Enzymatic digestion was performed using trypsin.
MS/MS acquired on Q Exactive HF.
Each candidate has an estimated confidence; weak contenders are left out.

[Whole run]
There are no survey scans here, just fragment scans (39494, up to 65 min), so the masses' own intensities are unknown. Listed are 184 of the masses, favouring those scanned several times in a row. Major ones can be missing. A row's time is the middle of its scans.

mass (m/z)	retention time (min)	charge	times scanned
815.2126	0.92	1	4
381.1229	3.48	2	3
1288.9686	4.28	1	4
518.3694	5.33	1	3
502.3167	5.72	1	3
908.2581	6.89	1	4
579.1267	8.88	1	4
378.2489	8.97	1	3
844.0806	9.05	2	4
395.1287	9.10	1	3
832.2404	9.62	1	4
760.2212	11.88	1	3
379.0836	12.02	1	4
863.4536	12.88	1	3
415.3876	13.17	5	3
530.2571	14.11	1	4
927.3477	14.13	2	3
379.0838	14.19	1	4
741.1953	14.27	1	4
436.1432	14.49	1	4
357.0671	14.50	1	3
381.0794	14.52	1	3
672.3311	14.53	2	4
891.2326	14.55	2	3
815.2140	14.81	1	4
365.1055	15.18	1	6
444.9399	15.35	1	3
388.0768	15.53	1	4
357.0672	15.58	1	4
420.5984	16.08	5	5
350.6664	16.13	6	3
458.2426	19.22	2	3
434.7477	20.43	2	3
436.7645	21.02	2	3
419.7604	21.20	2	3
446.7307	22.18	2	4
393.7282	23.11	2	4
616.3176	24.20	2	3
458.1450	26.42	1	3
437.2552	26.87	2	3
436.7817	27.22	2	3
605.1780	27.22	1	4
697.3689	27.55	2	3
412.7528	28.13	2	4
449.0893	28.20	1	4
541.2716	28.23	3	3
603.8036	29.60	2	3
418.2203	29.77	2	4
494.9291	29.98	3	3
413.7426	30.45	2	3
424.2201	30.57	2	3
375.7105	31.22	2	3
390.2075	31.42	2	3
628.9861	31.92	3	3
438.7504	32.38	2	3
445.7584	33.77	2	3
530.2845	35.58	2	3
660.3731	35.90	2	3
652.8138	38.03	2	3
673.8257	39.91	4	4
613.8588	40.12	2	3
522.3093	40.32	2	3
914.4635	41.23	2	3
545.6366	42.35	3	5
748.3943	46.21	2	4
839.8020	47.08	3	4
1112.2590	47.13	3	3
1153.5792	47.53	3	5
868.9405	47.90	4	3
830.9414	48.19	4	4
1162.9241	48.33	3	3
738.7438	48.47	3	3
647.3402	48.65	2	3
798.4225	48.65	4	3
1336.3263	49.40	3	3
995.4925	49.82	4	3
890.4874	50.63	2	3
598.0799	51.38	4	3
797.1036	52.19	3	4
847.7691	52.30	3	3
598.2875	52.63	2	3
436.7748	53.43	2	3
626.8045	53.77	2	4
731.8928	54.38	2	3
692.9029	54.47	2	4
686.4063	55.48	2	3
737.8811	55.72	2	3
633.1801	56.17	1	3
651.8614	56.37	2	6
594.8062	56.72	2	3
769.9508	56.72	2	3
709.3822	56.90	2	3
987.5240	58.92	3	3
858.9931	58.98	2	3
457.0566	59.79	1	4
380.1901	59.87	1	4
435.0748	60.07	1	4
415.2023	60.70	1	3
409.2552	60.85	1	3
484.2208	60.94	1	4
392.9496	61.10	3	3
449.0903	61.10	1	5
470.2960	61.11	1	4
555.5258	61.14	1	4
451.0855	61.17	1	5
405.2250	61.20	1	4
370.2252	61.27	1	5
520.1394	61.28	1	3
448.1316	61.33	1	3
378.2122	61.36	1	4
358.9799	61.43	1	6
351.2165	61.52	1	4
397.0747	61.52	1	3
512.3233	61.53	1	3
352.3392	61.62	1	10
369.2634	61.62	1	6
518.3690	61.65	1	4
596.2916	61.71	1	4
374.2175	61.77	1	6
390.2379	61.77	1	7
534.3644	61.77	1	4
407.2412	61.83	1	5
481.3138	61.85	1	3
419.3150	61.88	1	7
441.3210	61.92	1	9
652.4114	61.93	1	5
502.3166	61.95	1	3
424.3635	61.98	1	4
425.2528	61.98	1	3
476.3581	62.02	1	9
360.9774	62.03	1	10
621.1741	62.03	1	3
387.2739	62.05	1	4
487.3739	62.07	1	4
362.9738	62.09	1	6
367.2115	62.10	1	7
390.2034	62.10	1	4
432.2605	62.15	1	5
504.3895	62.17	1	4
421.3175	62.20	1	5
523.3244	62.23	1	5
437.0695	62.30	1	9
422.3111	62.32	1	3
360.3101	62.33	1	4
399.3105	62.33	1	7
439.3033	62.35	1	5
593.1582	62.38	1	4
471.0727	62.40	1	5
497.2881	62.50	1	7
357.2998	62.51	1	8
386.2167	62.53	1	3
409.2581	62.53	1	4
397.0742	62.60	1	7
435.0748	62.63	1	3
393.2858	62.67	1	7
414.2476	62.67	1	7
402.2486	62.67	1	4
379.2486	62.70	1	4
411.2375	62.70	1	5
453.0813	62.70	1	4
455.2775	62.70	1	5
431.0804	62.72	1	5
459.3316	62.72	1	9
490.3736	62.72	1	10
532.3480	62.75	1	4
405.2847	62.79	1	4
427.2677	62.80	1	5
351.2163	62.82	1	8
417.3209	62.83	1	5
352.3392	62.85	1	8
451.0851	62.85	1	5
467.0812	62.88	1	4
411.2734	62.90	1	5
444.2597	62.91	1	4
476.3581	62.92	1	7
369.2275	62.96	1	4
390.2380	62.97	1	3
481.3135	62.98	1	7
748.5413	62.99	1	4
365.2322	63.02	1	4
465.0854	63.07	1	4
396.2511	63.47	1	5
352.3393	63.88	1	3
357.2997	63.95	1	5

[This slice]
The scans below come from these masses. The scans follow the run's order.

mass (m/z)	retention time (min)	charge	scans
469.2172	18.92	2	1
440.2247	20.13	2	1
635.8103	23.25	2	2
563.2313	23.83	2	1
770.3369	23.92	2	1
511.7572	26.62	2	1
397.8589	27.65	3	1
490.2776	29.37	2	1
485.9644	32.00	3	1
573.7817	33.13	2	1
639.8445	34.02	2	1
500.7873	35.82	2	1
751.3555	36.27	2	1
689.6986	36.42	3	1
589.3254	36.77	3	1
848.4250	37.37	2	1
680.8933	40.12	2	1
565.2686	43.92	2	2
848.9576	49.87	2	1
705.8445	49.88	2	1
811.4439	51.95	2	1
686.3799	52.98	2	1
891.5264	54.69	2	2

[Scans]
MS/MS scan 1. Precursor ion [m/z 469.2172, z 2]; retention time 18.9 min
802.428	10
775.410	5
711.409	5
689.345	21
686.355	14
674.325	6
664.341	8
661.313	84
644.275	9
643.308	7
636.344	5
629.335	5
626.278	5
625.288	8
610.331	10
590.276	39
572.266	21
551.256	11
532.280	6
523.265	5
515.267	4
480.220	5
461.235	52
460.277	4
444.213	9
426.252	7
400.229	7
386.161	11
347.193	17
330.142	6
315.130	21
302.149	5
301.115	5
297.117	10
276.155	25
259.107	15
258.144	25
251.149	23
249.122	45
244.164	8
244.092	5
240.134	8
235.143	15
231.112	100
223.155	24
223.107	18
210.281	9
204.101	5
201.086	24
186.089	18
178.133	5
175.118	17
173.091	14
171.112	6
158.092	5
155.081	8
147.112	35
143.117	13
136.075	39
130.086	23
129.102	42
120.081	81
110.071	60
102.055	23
Peptide matches:
- EFAENAEK	99%
Identified fragments:
a_1: 102.055
Imm-F: 120.081
y_1-H2O: 129.102
y_1-NH3: 130.086
y_1: 147.112
internal-AE-CO: 173.091
internal-AE: 201.086
internal-EN: 244.092
a_2: 249.122
y_2-H2O: 258.144
b_2-H2O: 259.107
y_2: 276.155
internal-AEN-H2O: 297.117
internal-AEN: 315.130
b_3-H2O: 330.142
y_3: 347.193
y_4-NH3: 444.213
y_4: 461.235
y_5-H2O: 572.266
y_5: 590.276
y_6-H2O: 643.308
y_6: 661.313

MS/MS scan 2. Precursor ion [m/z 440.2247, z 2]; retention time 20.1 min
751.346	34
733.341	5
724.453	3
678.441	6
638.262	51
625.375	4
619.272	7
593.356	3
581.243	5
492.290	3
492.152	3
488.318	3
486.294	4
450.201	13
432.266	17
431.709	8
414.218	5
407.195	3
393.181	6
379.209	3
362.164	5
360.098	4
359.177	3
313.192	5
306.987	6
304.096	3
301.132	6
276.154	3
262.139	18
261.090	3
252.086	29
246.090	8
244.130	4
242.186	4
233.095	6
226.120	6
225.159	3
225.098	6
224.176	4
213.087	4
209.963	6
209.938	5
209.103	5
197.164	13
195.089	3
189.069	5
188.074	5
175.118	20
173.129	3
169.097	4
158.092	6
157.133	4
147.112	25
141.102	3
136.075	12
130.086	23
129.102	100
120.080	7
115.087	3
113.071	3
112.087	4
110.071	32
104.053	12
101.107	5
Peptide matches:
- KLGMGMDK	99%
Identified fragments:
a_1: 101.107
Imm-M: 104.053
y_1-H2O: 129.102
y_1-NH3: 130.086
y_1: 147.112
b_2-H2O: 224.176
b_2-NH3: 225.159
b_2: 242.186
y_2-H2O: 244.130
internal-GMG: 246.090
y_2: 262.139
internal-GMD: 304.096
internal-LGMG: 359.177
y_3: 393.181
parent-NH3^2: 431.709
y_4: 450.201
y_5: 581.243
y_6: 638.262
b_7: 733.341
y_7: 751.346

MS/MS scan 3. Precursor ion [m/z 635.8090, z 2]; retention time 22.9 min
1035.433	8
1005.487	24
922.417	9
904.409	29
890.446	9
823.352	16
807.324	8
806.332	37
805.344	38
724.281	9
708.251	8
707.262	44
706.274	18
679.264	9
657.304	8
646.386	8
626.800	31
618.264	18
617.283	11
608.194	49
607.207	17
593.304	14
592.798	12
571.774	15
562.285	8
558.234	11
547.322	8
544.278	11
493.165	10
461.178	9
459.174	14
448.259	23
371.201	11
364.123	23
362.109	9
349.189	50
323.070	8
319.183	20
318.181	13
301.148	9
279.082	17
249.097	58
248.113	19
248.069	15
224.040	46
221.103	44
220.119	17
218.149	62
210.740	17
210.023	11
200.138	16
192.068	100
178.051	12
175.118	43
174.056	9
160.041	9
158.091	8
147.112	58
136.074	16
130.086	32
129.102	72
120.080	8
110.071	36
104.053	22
Peptide matches:
- QHDEDVVVMAK	99%
Identified fragments:
Imm-M: 104.053
Imm-H: 110.071
y_1-H2O: 129.102
y_1-NH3: 130.086
y_1: 147.112
y_2-H2O: 200.138
y_2: 218.149
b_2-H2O: 248.113
b_2-NH3: 249.097
y_3: 349.189
b_3-NH3: 364.123
y_4: 448.259
b_4-NH3: 493.165
y_5: 547.322
y_10^2: 571.774
b_5-H2O: 607.207
b_5-NH3: 608.194
parent-H2O^2: 626.800
y_6: 646.386
b_6-H2O: 706.274
b_6-NH3: 707.262
b_6: 724.281
b_7-H2O: 805.344
b_7-NH3: 806.332
b_7: 823.352
y_8: 890.446
b_8-H2O: 904.409
b_8: 922.417
y_9: 1005.487
b_9-H2O: 1035.433

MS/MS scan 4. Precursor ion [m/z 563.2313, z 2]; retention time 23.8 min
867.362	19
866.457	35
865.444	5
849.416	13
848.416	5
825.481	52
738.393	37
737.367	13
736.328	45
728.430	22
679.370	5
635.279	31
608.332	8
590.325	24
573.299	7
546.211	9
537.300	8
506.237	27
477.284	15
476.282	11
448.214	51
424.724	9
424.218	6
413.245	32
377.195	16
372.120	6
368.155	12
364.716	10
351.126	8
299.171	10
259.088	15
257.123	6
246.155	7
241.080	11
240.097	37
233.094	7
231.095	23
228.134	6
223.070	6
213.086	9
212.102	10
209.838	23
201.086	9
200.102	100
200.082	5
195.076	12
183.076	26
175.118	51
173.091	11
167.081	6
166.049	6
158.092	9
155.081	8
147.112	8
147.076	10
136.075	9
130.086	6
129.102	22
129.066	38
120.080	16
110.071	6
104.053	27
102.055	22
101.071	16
Peptide matches:
- EEMTEEMAR	99%
Identified fragments:
a_1: 102.055
Imm-M: 104.053
y_1-NH3: 158.092
y_1: 175.118
a_2: 231.095
b_2-H2O: 241.080
y_2: 246.155
b_2: 259.088
b_3-H2O: 372.120
y_3: 377.195
y_4: 506.237
y_5: 635.279
y_6: 736.328
y_7: 867.362

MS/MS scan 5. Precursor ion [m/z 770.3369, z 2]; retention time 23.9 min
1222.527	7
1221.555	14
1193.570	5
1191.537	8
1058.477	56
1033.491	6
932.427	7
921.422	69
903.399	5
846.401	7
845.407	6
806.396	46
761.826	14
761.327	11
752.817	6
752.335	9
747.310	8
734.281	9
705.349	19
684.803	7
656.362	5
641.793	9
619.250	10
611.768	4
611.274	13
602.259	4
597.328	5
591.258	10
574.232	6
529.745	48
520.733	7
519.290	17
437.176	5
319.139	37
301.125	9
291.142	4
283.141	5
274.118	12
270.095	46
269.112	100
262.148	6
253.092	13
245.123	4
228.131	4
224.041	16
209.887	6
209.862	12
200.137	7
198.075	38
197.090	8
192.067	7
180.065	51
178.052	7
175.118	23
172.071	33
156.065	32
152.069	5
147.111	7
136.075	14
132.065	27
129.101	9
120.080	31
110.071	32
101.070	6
Peptide matches:
- GNFYHDTGEGSISR	90%
Identified fragments:
Imm-H: 110.071
Imm-F: 120.080
Imm-Y: 136.075
b_2: 172.071
y_1: 175.118
y_2-NH3: 245.123
internal-HD: 253.092
y_2: 262.148
a_3: 291.142
b_3-H2O: 301.125
b_3: 319.139
y_5: 519.290
y_10-H2O^2: 520.733
y_10^2: 529.745
b_11-H2O^2: 574.232
y_11-H2O^2: 602.259
y_11^2: 611.274
b_5: 619.250
y_12^2: 684.803
y_7: 705.349
b_6: 734.281
parent-H2O^2: 761.327
parent-NH3^2: 761.826
y_8: 806.396
y_9-H2O: 903.399
y_9: 921.422
y_10: 1058.477
y_11: 1221.555

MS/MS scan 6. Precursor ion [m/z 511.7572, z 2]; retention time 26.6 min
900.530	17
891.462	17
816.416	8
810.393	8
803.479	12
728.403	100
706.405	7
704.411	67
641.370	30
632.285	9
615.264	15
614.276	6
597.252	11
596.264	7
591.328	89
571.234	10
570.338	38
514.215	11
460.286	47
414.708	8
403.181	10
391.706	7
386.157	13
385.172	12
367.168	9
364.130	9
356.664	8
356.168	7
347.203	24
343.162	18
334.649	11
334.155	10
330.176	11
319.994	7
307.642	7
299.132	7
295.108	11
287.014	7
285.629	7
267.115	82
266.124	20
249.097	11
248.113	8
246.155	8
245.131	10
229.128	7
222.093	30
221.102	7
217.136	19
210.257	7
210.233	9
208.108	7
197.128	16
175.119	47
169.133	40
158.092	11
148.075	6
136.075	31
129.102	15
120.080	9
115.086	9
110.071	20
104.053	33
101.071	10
Peptide matches:
- MYSAGPAGIR	99%
Identified fragments:
Imm-M: 104.053
Imm-Y: 136.075
y_1-NH3: 158.092
y_1: 175.119
a_2: 267.115
b_2: 295.108
b_3-H2O: 364.130
y_6: 570.338
y_7: 641.370
y_8: 728.403
y_9: 891.462
Likely interfering peptide: QHHQTPVIMLTAR/3 at m/z 511.28, with y_2 246.155, b_2 266.124, y_3 347.203, b_3 403.181, y_4 460.286, y_5 591.328, b_5 632.285, y_6 704.411, y_7 803.479, y_8 900.530

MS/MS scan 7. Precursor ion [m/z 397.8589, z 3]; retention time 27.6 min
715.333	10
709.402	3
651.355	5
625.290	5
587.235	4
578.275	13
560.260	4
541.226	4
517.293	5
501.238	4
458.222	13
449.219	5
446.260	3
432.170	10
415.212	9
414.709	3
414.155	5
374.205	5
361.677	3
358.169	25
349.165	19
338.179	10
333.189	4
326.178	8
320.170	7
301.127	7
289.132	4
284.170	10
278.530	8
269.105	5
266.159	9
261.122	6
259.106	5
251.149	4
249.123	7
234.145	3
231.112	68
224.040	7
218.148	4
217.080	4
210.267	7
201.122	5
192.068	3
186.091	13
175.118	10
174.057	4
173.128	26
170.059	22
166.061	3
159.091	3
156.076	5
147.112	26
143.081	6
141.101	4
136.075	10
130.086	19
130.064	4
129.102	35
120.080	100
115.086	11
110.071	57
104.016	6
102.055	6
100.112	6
Peptide matches:
- EFSLHYMHK	99%
Identified fragments:
a_1: 102.055
Imm-H: 110.071
Imm-F: 120.080
y_1-H2O: 129.102
y_1-NH3: 130.086
Imm-Y: 136.075
y_1: 147.112
internal-SL-CO: 173.128
internal-SL: 201.122
a_2: 249.123
internal-LH: 251.149
b_2-H2O: 259.106
y_2-H2O: 266.159
internal-MH: 269.105
y_2: 284.170
internal-HY: 301.127
internal-SLH-H2O: 320.170
internal-SLH: 338.179
y_5^2: 358.169
y_6^2: 414.709
y_3: 415.212
internal-HYM: 432.170
y_7-H2O^2: 449.219
y_7^2: 458.222
y_4-H2O: 560.260
y_4: 578.275
y_5: 715.333

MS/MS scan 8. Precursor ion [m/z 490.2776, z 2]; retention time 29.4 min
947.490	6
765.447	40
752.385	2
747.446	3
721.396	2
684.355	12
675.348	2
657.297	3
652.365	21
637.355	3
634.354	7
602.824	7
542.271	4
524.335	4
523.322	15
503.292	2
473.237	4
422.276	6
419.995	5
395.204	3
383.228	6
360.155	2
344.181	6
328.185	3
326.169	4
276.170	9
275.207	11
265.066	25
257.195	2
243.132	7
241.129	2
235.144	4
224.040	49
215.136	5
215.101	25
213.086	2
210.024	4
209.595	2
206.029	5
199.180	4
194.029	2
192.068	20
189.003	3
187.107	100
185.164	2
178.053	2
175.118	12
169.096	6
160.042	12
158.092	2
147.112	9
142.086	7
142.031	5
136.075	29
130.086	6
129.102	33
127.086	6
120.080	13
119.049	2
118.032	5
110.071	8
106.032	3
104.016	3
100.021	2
Peptide matches:
- DVLETFKK	99%
Identified fragments:
Imm-F: 120.080
y_1-H2O: 129.102
y_1-NH3: 130.086
y_1: 147.112
a_2: 187.107
b_2: 215.101
internal-LE-CO: 215.136
internal-LE: 243.132
y_2-H2O: 257.195
y_2: 275.207
internal-FK: 276.170
internal-LET-H2O: 326.169
b_3: 328.185
internal-LET: 344.181
y_6^2: 383.228
y_3: 422.276
y_4: 523.322
y_5-H2O: 634.354
y_5: 652.365
y_6: 765.447

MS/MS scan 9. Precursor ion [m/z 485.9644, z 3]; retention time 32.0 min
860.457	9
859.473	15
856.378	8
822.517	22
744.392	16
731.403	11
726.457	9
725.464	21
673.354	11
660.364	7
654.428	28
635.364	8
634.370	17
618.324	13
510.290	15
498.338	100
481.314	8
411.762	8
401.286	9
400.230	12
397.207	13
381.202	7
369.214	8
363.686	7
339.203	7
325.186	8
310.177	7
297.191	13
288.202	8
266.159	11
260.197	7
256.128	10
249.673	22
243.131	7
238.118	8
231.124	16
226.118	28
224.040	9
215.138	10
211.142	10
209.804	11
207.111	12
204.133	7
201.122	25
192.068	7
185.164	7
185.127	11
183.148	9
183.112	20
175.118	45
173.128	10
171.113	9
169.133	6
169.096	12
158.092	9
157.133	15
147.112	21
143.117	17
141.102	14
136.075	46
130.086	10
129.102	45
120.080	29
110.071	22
Peptide matches:
- KHPGTLPAGVPLLR	99%
Identified fragments:
Imm-H: 110.071
y_1-NH3: 158.092
y_1: 175.118
internal-PAG: 226.118
internal-PGT-H2O: 238.118
y_4^2: 249.673
internal-PGT: 256.128
b_2: 266.159
y_2: 288.202
internal-PAGV: 325.186
internal-LPAG: 339.203
internal-PGTL: 369.214
y_3: 401.286
y_8^2: 411.762
y_4-NH3: 481.314
y_4: 498.338
b_6: 634.370
y_6: 654.428
y_7: 725.464
y_8: 822.517
b_9: 859.473

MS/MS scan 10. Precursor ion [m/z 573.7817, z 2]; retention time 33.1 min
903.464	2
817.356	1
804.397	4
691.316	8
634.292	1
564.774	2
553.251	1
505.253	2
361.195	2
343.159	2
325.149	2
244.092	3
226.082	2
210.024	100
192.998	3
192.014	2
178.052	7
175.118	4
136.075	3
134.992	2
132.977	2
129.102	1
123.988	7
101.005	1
Peptide matches:
- QDVLGEAMQR	99%
Identified fragments:
y_1: 175.118
b_2-H2O: 226.082
b_2: 244.092
b_3-H2O: 325.149
b_3: 343.159
y_4: 505.253
parent-H2O^2: 564.774
y_5: 634.292
y_6: 691.316
y_7: 804.397
y_8: 903.464

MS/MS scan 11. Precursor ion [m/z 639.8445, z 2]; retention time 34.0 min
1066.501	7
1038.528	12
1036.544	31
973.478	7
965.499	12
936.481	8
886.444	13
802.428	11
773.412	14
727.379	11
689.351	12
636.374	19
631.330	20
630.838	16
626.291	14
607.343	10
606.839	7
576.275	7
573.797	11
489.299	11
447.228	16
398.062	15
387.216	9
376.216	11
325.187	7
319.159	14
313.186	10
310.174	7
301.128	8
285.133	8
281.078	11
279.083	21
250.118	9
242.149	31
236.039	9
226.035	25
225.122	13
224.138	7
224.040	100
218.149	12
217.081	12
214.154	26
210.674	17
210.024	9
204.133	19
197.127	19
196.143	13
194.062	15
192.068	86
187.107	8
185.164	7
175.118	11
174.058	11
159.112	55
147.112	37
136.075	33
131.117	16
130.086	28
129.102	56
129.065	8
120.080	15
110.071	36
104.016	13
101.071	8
Peptide matches:
- QLTYHFLSAAK	99%
Identified fragments:
a_1: 101.071
Imm-H: 110.071
Imm-F: 120.080
y_1-H2O: 129.102
y_1-NH3: 130.086
Imm-Y: 136.075
y_1: 147.112
a_2: 214.154
y_2: 218.149
b_2-H2O: 224.138
b_2-NH3: 225.122
b_2: 242.149
y_6-NH3^2: 310.174
b_3-H2O: 325.187
y_4: 376.216
y_7^2: 387.216
y_5: 489.299
b_5-NH3: 626.291
parent-H2O^2: 630.838
parent-NH3^2: 631.330
y_6: 636.374
b_7-NH3: 886.444
y_8: 936.481
b_8-NH3: 973.478

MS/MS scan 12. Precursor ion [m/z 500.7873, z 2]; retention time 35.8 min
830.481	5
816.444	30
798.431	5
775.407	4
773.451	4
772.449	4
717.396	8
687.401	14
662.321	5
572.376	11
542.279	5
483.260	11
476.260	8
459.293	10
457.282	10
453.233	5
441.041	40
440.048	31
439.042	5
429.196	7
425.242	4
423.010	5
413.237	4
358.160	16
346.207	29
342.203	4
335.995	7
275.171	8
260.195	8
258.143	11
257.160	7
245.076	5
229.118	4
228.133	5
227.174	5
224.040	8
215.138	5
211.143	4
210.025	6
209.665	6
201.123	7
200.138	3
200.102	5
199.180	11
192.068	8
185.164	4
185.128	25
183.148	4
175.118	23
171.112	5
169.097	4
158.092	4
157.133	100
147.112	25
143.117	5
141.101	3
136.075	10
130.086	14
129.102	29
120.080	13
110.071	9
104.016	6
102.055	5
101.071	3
Peptide matches:
- AIEDLIAQK	99%
Identified fragments:
Imm-Q: 101.071
Imm-E: 102.055
y_1-H2O: 129.102
y_1-NH3: 130.086
y_1: 147.112
a_2: 157.133
b_2: 185.128
internal-LI-CO: 199.180
internal-AQ: 200.102
internal-DL-CO: 201.123
internal-LI: 227.174
internal-DL: 229.118
internal-ED: 245.076
y_2-H2O: 257.160
y_2-NH3: 258.143
y_2: 275.171
internal-DLI: 342.203
y_3: 346.207
internal-IED: 358.160
internal-DLIA: 413.237
b_4: 429.196
y_4: 459.293
b_5: 542.279
y_5: 572.376
y_6: 687.401
y_7-H2O: 798.431
y_7: 816.444

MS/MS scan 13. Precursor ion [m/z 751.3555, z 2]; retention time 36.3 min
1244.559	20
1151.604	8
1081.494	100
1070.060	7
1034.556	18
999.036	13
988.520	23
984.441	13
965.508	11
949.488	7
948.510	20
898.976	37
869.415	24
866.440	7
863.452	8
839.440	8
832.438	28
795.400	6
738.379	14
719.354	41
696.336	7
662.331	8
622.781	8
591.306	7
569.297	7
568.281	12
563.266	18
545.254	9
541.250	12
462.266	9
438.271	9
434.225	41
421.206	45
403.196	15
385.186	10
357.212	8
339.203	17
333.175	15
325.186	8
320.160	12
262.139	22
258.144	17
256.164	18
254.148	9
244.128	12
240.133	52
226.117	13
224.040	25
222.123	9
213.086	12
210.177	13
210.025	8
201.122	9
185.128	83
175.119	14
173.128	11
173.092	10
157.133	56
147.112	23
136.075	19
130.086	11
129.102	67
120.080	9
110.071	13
Peptide matches:
- EKYPDMFEVTSR	99%
Identified fragments:
Imm-F: 120.080
Imm-Y: 136.075
y_1: 175.119
b_2-H2O: 240.133
b_2: 258.144
b_3-H2O: 403.196
b_3: 421.206
y_4: 462.266
y_9^2: 541.250
y_5: 591.306
y_10^2: 622.781
y_6: 738.379
y_7: 869.415
y_8: 984.441
y_9: 1081.494
y_10: 1244.559
Likely interfering peptide: LAATVAQRPDQIGVIGVETADK/3 at m/z 751.41, with y_1 147.112, b_2 185.128, b_3 256.164, y_2 262.139, y_3 333.175, b_4 357.212, y_4 434.225, y_5 563.266, y_6 662.331, y_7 719.354, y_8 832.438, y_10 988.520, b_11 1151.604

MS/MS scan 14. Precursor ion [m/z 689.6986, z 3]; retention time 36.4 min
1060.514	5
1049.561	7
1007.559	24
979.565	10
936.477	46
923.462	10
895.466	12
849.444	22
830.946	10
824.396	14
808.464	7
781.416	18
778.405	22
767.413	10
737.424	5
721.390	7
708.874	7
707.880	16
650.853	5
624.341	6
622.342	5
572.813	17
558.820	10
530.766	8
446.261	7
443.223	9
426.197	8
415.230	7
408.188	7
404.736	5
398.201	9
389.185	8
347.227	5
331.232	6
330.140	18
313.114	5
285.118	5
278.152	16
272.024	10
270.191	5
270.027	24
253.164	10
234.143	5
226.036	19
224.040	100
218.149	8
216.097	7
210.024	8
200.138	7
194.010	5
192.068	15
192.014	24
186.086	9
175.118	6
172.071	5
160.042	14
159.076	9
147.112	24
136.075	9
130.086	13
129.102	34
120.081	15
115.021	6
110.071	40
Peptide matches:
- LRPGAELAAGAHVGNFVEMK	99%
Identified fragments:
Imm-H: 110.071
Imm-F: 120.081
y_1-H2O: 129.102
y_1-NH3: 130.086
y_1: 147.112
b_3-H2O^2: 175.118
b_2-NH3: 253.164
b_2: 270.191
y_2: 278.152
y_3-H2O: 389.185
b_8^2: 404.736
y_9^2: 530.766
b_12^2: 572.813
b_13^2: 622.342
b_6: 624.341
b_14^2: 650.853
b_15^2: 707.880
b_7: 737.424
b_16^2: 781.416
b_8: 808.464
y_7: 824.396
b_17^2: 830.946
b_18^2: 895.466
y_8: 923.462
a_11: 979.565
b_11: 1007.559
y_9: 1060.514

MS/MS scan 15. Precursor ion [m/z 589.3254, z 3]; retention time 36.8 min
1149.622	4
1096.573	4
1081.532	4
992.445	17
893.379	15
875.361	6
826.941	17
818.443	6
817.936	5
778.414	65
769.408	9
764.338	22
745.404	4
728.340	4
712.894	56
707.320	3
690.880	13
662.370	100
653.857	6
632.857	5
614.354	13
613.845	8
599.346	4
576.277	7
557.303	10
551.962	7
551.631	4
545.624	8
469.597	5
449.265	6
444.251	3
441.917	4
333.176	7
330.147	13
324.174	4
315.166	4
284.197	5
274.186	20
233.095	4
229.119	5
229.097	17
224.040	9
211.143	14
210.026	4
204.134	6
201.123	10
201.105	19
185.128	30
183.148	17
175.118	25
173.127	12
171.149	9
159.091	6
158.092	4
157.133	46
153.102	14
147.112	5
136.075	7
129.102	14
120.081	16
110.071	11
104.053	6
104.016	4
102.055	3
Peptide matches: none found
Part of the spectrum fits: AIVEGMGWEGK/2 at m/z 588.79, with y_1 147.112, b_2 185.128, y_2 204.134, b_3 284.197, y_3 333.176, y_5 576.277, y_6 707.320, y_7 764.338, y_8 893.379, y_9 992.445

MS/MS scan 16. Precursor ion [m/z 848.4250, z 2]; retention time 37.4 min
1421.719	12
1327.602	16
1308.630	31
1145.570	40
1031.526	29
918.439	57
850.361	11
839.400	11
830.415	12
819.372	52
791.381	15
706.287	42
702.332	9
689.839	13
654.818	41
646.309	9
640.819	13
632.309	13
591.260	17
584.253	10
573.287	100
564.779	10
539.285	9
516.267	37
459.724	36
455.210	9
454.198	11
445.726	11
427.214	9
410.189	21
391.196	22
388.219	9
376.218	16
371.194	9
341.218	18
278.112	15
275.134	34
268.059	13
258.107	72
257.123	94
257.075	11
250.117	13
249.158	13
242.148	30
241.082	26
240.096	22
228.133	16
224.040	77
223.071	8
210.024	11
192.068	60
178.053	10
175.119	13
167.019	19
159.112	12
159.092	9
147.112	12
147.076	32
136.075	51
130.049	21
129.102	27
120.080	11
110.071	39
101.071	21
Peptide matches:
- TTNHHDIVLNYLQQ	99%
Identified fragments:
Imm-Q: 101.071
Imm-H: 110.071
y_1-NH3: 130.049
Imm-Y: 136.075
y_1: 147.076
internal-LN: 228.133
internal-LQ: 242.148
internal-NY-CO: 250.117
y_2-H2O: 257.123
y_2-NH3: 258.107
y_2: 275.134
internal-NY: 278.112
y_3-NH3: 371.194
y_3: 388.219
internal-LNY: 391.196
b_7^2: 410.189
b_4: 454.198
b_8^2: 459.724
b_9^2: 516.267
b_10-NH3^2: 564.779
b_10^2: 573.287
b_5: 591.260
b_11-NH3^2: 646.309
b_11^2: 654.818
b_6: 706.287
a_7: 791.381
b_7: 819.372
b_8: 918.439
b_9: 1031.526
b_10: 1145.570
b_11: 1308.630
b_12: 1421.719

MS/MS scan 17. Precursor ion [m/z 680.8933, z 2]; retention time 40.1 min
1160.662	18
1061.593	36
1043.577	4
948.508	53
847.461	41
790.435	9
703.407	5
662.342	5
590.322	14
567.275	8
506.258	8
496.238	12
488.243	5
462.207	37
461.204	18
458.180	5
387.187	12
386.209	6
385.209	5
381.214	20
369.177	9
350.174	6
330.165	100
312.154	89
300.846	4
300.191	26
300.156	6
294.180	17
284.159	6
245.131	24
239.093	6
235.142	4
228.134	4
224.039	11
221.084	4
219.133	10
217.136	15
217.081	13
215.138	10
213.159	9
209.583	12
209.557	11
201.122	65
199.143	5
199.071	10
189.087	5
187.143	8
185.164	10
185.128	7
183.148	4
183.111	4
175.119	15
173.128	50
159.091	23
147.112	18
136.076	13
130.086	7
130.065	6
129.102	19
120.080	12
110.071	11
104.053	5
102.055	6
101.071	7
Peptide matches:
- TVVLTGSLSQLSR	99%
Identified fragments:
Imm-Q: 101.071
a_2: 173.128
y_1: 175.119
b_2-H2O: 183.111
b_2: 201.122
b_3: 300.191
y_5: 590.322
y_6: 703.407
y_7: 790.435
y_8: 847.461
y_9: 948.508
y_10-H2O: 1043.577
y_10: 1061.593
y_11: 1160.662

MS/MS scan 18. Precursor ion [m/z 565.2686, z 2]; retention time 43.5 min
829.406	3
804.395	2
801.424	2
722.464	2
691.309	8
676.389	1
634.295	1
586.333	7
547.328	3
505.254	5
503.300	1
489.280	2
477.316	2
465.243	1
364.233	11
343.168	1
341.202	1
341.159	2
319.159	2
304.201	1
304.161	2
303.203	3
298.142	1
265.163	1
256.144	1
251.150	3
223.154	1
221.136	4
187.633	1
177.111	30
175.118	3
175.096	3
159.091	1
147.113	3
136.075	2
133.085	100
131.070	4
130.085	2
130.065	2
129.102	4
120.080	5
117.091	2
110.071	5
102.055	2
Relative to scan 10, this peptide measures about 17.03 Da lighter. Recurring here: scan 10's y_1, y_4, y_5, y_6 and y_7.
Peptide matches:
- [-17.0265]-QDVLGEAMQR	90%
Identified fragments:
Imm-E: 102.055
y_1: 175.118
a_3: 298.142
y_4: 505.254
y_5: 634.295
y_6: 691.309
y_7: 804.395

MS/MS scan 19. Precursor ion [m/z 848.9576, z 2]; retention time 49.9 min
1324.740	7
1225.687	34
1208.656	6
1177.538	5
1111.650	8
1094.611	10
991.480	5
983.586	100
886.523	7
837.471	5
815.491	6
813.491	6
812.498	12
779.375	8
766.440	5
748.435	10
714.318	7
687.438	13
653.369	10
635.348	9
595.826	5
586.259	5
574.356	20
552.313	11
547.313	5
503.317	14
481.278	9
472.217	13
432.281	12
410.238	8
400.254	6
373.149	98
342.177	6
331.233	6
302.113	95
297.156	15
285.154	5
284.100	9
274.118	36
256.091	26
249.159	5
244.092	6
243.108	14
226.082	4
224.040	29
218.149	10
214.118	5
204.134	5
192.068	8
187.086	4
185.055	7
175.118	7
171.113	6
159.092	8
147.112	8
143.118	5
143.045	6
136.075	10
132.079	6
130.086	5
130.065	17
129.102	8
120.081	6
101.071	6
Peptide matches:
- DWAVNQPAQLAATLAK	99%
Identified fragments:
Imm-Q: 101.071
y_1-H2O: 129.102
y_1-NH3: 130.086
internal-AV-CO: 143.118
y_1: 147.112
Imm-W: 159.092
internal-AV: 171.113
internal-VN: 214.118
y_2: 218.149
internal-NQ: 243.108
a_2: 274.118
b_2-H2O: 284.100
internal-AVN: 285.154
internal-QPA: 297.156
b_2: 302.113
y_3: 331.233
internal-VNQ: 342.177
b_3: 373.149
internal-PAQL: 410.238
y_4: 432.281
b_4: 472.217
internal-PAQLA: 481.278
y_5: 503.317
internal-PAQLAA: 552.313
y_6: 574.356
b_5: 586.259
y_7: 687.438
b_6: 714.318
y_8: 815.491
y_9: 886.523
y_10: 983.586
y_11-NH3: 1094.611
y_11: 1111.650
y_12-NH3: 1208.656
y_12: 1225.687

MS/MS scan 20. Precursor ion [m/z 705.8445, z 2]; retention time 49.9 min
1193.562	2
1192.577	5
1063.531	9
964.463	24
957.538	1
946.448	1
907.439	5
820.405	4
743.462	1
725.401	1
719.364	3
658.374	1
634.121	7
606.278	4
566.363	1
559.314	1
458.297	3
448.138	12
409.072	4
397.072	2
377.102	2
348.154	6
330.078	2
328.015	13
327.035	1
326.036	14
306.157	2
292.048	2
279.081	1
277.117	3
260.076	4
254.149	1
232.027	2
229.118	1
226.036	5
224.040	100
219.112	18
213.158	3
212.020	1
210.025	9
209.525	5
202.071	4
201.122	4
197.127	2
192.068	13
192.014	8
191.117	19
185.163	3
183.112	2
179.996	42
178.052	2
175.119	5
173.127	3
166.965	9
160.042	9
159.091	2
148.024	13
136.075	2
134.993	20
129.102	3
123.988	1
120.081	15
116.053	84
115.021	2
Peptide matches:
- AFEVGSTLNWMR	99%
Identified fragments:
Imm-F: 120.081
Imm-W: 159.091
y_1: 175.119
a_2: 191.117
b_2: 219.112
y_2: 306.157
b_3: 348.154
y_4: 606.278
y_5: 719.364
y_6: 820.405
y_7: 907.439
y_8-H2O: 946.448
y_8: 964.463
y_9: 1063.531
y_10: 1192.577

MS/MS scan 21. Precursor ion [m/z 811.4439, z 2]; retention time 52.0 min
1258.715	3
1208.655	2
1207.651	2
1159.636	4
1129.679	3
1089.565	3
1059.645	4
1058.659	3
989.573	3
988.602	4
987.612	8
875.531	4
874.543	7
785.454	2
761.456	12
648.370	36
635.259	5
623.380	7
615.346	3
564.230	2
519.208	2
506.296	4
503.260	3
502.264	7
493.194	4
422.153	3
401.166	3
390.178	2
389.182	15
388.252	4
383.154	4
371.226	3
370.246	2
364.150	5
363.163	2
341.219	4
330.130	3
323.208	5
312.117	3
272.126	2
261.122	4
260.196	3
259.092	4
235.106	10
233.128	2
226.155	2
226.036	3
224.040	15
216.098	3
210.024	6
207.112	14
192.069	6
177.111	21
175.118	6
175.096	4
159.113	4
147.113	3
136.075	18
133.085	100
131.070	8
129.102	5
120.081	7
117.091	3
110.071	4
Peptide matches:
- AYEEAALLLPYQLK	99%
Identified fragments:
y_1-H2O: 129.102
Imm-Y: 136.075
y_1: 147.113
a_2: 207.112
b_2: 235.106
y_2: 260.196
internal-EEA-H2O: 312.117
internal-EEA: 330.130
b_3: 364.150
y_3-H2O: 370.246
y_3-NH3: 371.226
y_3: 388.252
internal-PYQ: 389.182
internal-EEAA: 401.166
internal-YEE: 422.153
b_4: 493.194
internal-LPYQ: 502.264
b_5: 564.230
b_6: 635.259
y_5: 648.370
y_6: 761.456
y_7: 874.543
y_8: 987.612
y_9: 1058.659
y_10: 1129.679

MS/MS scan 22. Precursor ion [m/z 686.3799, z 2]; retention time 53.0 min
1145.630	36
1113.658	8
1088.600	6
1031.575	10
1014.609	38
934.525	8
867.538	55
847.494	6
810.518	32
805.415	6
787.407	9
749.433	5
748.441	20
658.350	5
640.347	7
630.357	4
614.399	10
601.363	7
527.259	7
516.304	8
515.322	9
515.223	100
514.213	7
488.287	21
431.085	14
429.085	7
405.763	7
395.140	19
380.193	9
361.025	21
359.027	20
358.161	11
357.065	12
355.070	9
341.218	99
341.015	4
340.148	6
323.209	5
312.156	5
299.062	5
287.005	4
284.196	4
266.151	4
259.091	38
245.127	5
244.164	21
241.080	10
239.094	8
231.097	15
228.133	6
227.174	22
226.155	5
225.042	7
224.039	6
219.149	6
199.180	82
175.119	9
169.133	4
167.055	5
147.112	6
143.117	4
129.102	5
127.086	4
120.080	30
Peptide matches:
- EEVFGPVVNLIR	90%
Identified fragments:
Imm-F: 120.080
y_1: 175.119
a_2: 231.097
b_2-H2O: 241.080
b_2: 259.091
b_3-H2O: 340.148
internal-NLI: 341.218
b_3: 358.161
y_7^2: 405.763
y_5: 614.399
y_7: 810.518
y_8: 867.538
y_9: 1014.609

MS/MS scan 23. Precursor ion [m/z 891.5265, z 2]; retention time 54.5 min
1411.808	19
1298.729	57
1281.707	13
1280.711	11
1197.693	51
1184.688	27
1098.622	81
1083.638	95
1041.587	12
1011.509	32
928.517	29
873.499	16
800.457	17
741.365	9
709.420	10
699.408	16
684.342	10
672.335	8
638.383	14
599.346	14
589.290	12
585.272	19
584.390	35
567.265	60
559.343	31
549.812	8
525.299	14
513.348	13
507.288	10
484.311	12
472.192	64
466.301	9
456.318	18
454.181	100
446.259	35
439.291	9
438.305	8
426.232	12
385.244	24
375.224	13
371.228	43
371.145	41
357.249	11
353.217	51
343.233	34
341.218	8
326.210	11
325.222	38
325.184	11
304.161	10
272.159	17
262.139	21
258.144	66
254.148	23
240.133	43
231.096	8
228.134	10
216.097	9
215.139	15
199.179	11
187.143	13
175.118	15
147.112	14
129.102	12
Peptide matches:
- VGTLINTPLNTVIALDK	99%
Identified fragments:
a_2: 129.102
y_1: 147.112
b_3-H2O: 240.133
internal-GTL-H2O: 254.148
b_3: 258.144
y_2: 262.139
internal-GTL: 272.159
internal-PLN: 325.184
internal-LIN: 341.218
a_4: 343.233
b_4-H2O: 353.217
b_4: 371.228
y_3: 375.224
internal-GTLI: 385.244
internal-INTP: 426.232
y_4: 446.259
a_5: 456.318
b_5-H2O: 466.301
b_5: 484.311
internal-PLNTV: 525.299
y_5: 559.343
internal-PLNTVI: 638.383
b_7: 699.408
y_8: 873.499
y_10: 1083.638
y_11: 1184.688
y_12-H2O: 1280.711
y_12-NH3: 1281.707
y_12: 1298.729
y_13: 1411.808

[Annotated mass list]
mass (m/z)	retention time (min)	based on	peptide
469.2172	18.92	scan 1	EFAENAEK
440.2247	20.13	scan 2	KLGMGMDK
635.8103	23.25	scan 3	QHDEDVVVMAK
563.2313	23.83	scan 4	EEMTEEMAR
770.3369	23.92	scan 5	GNFYHDTGEGSISR
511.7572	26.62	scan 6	MYSAGPAGIR
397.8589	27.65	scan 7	EFSLHYMHK
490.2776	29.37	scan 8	DVLETFKK
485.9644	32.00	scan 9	KHPGTLPAGVPLLR
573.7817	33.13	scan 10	QDVLGEAMQR
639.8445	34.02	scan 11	QLTYHFLSAAK
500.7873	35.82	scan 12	AIEDLIAQK
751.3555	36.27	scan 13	EKYPDMFEVTSR
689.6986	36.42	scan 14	LRPGAELAAGAHVGNFVEMK
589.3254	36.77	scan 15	unknown
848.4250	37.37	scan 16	TTNHHDIVLNYLQQ
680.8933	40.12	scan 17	TVVLTGSLSQLSR
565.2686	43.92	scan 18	[-17.0265]-QDVLGEAMQR
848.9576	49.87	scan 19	DWAVNQPAQLAATLAK
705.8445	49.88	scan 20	AFEVGSTLNWMR
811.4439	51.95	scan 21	AYEEAALLLPYQLK
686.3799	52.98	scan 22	EEVFGPVVNLIR
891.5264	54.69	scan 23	VGTLINTPLNTVIALDK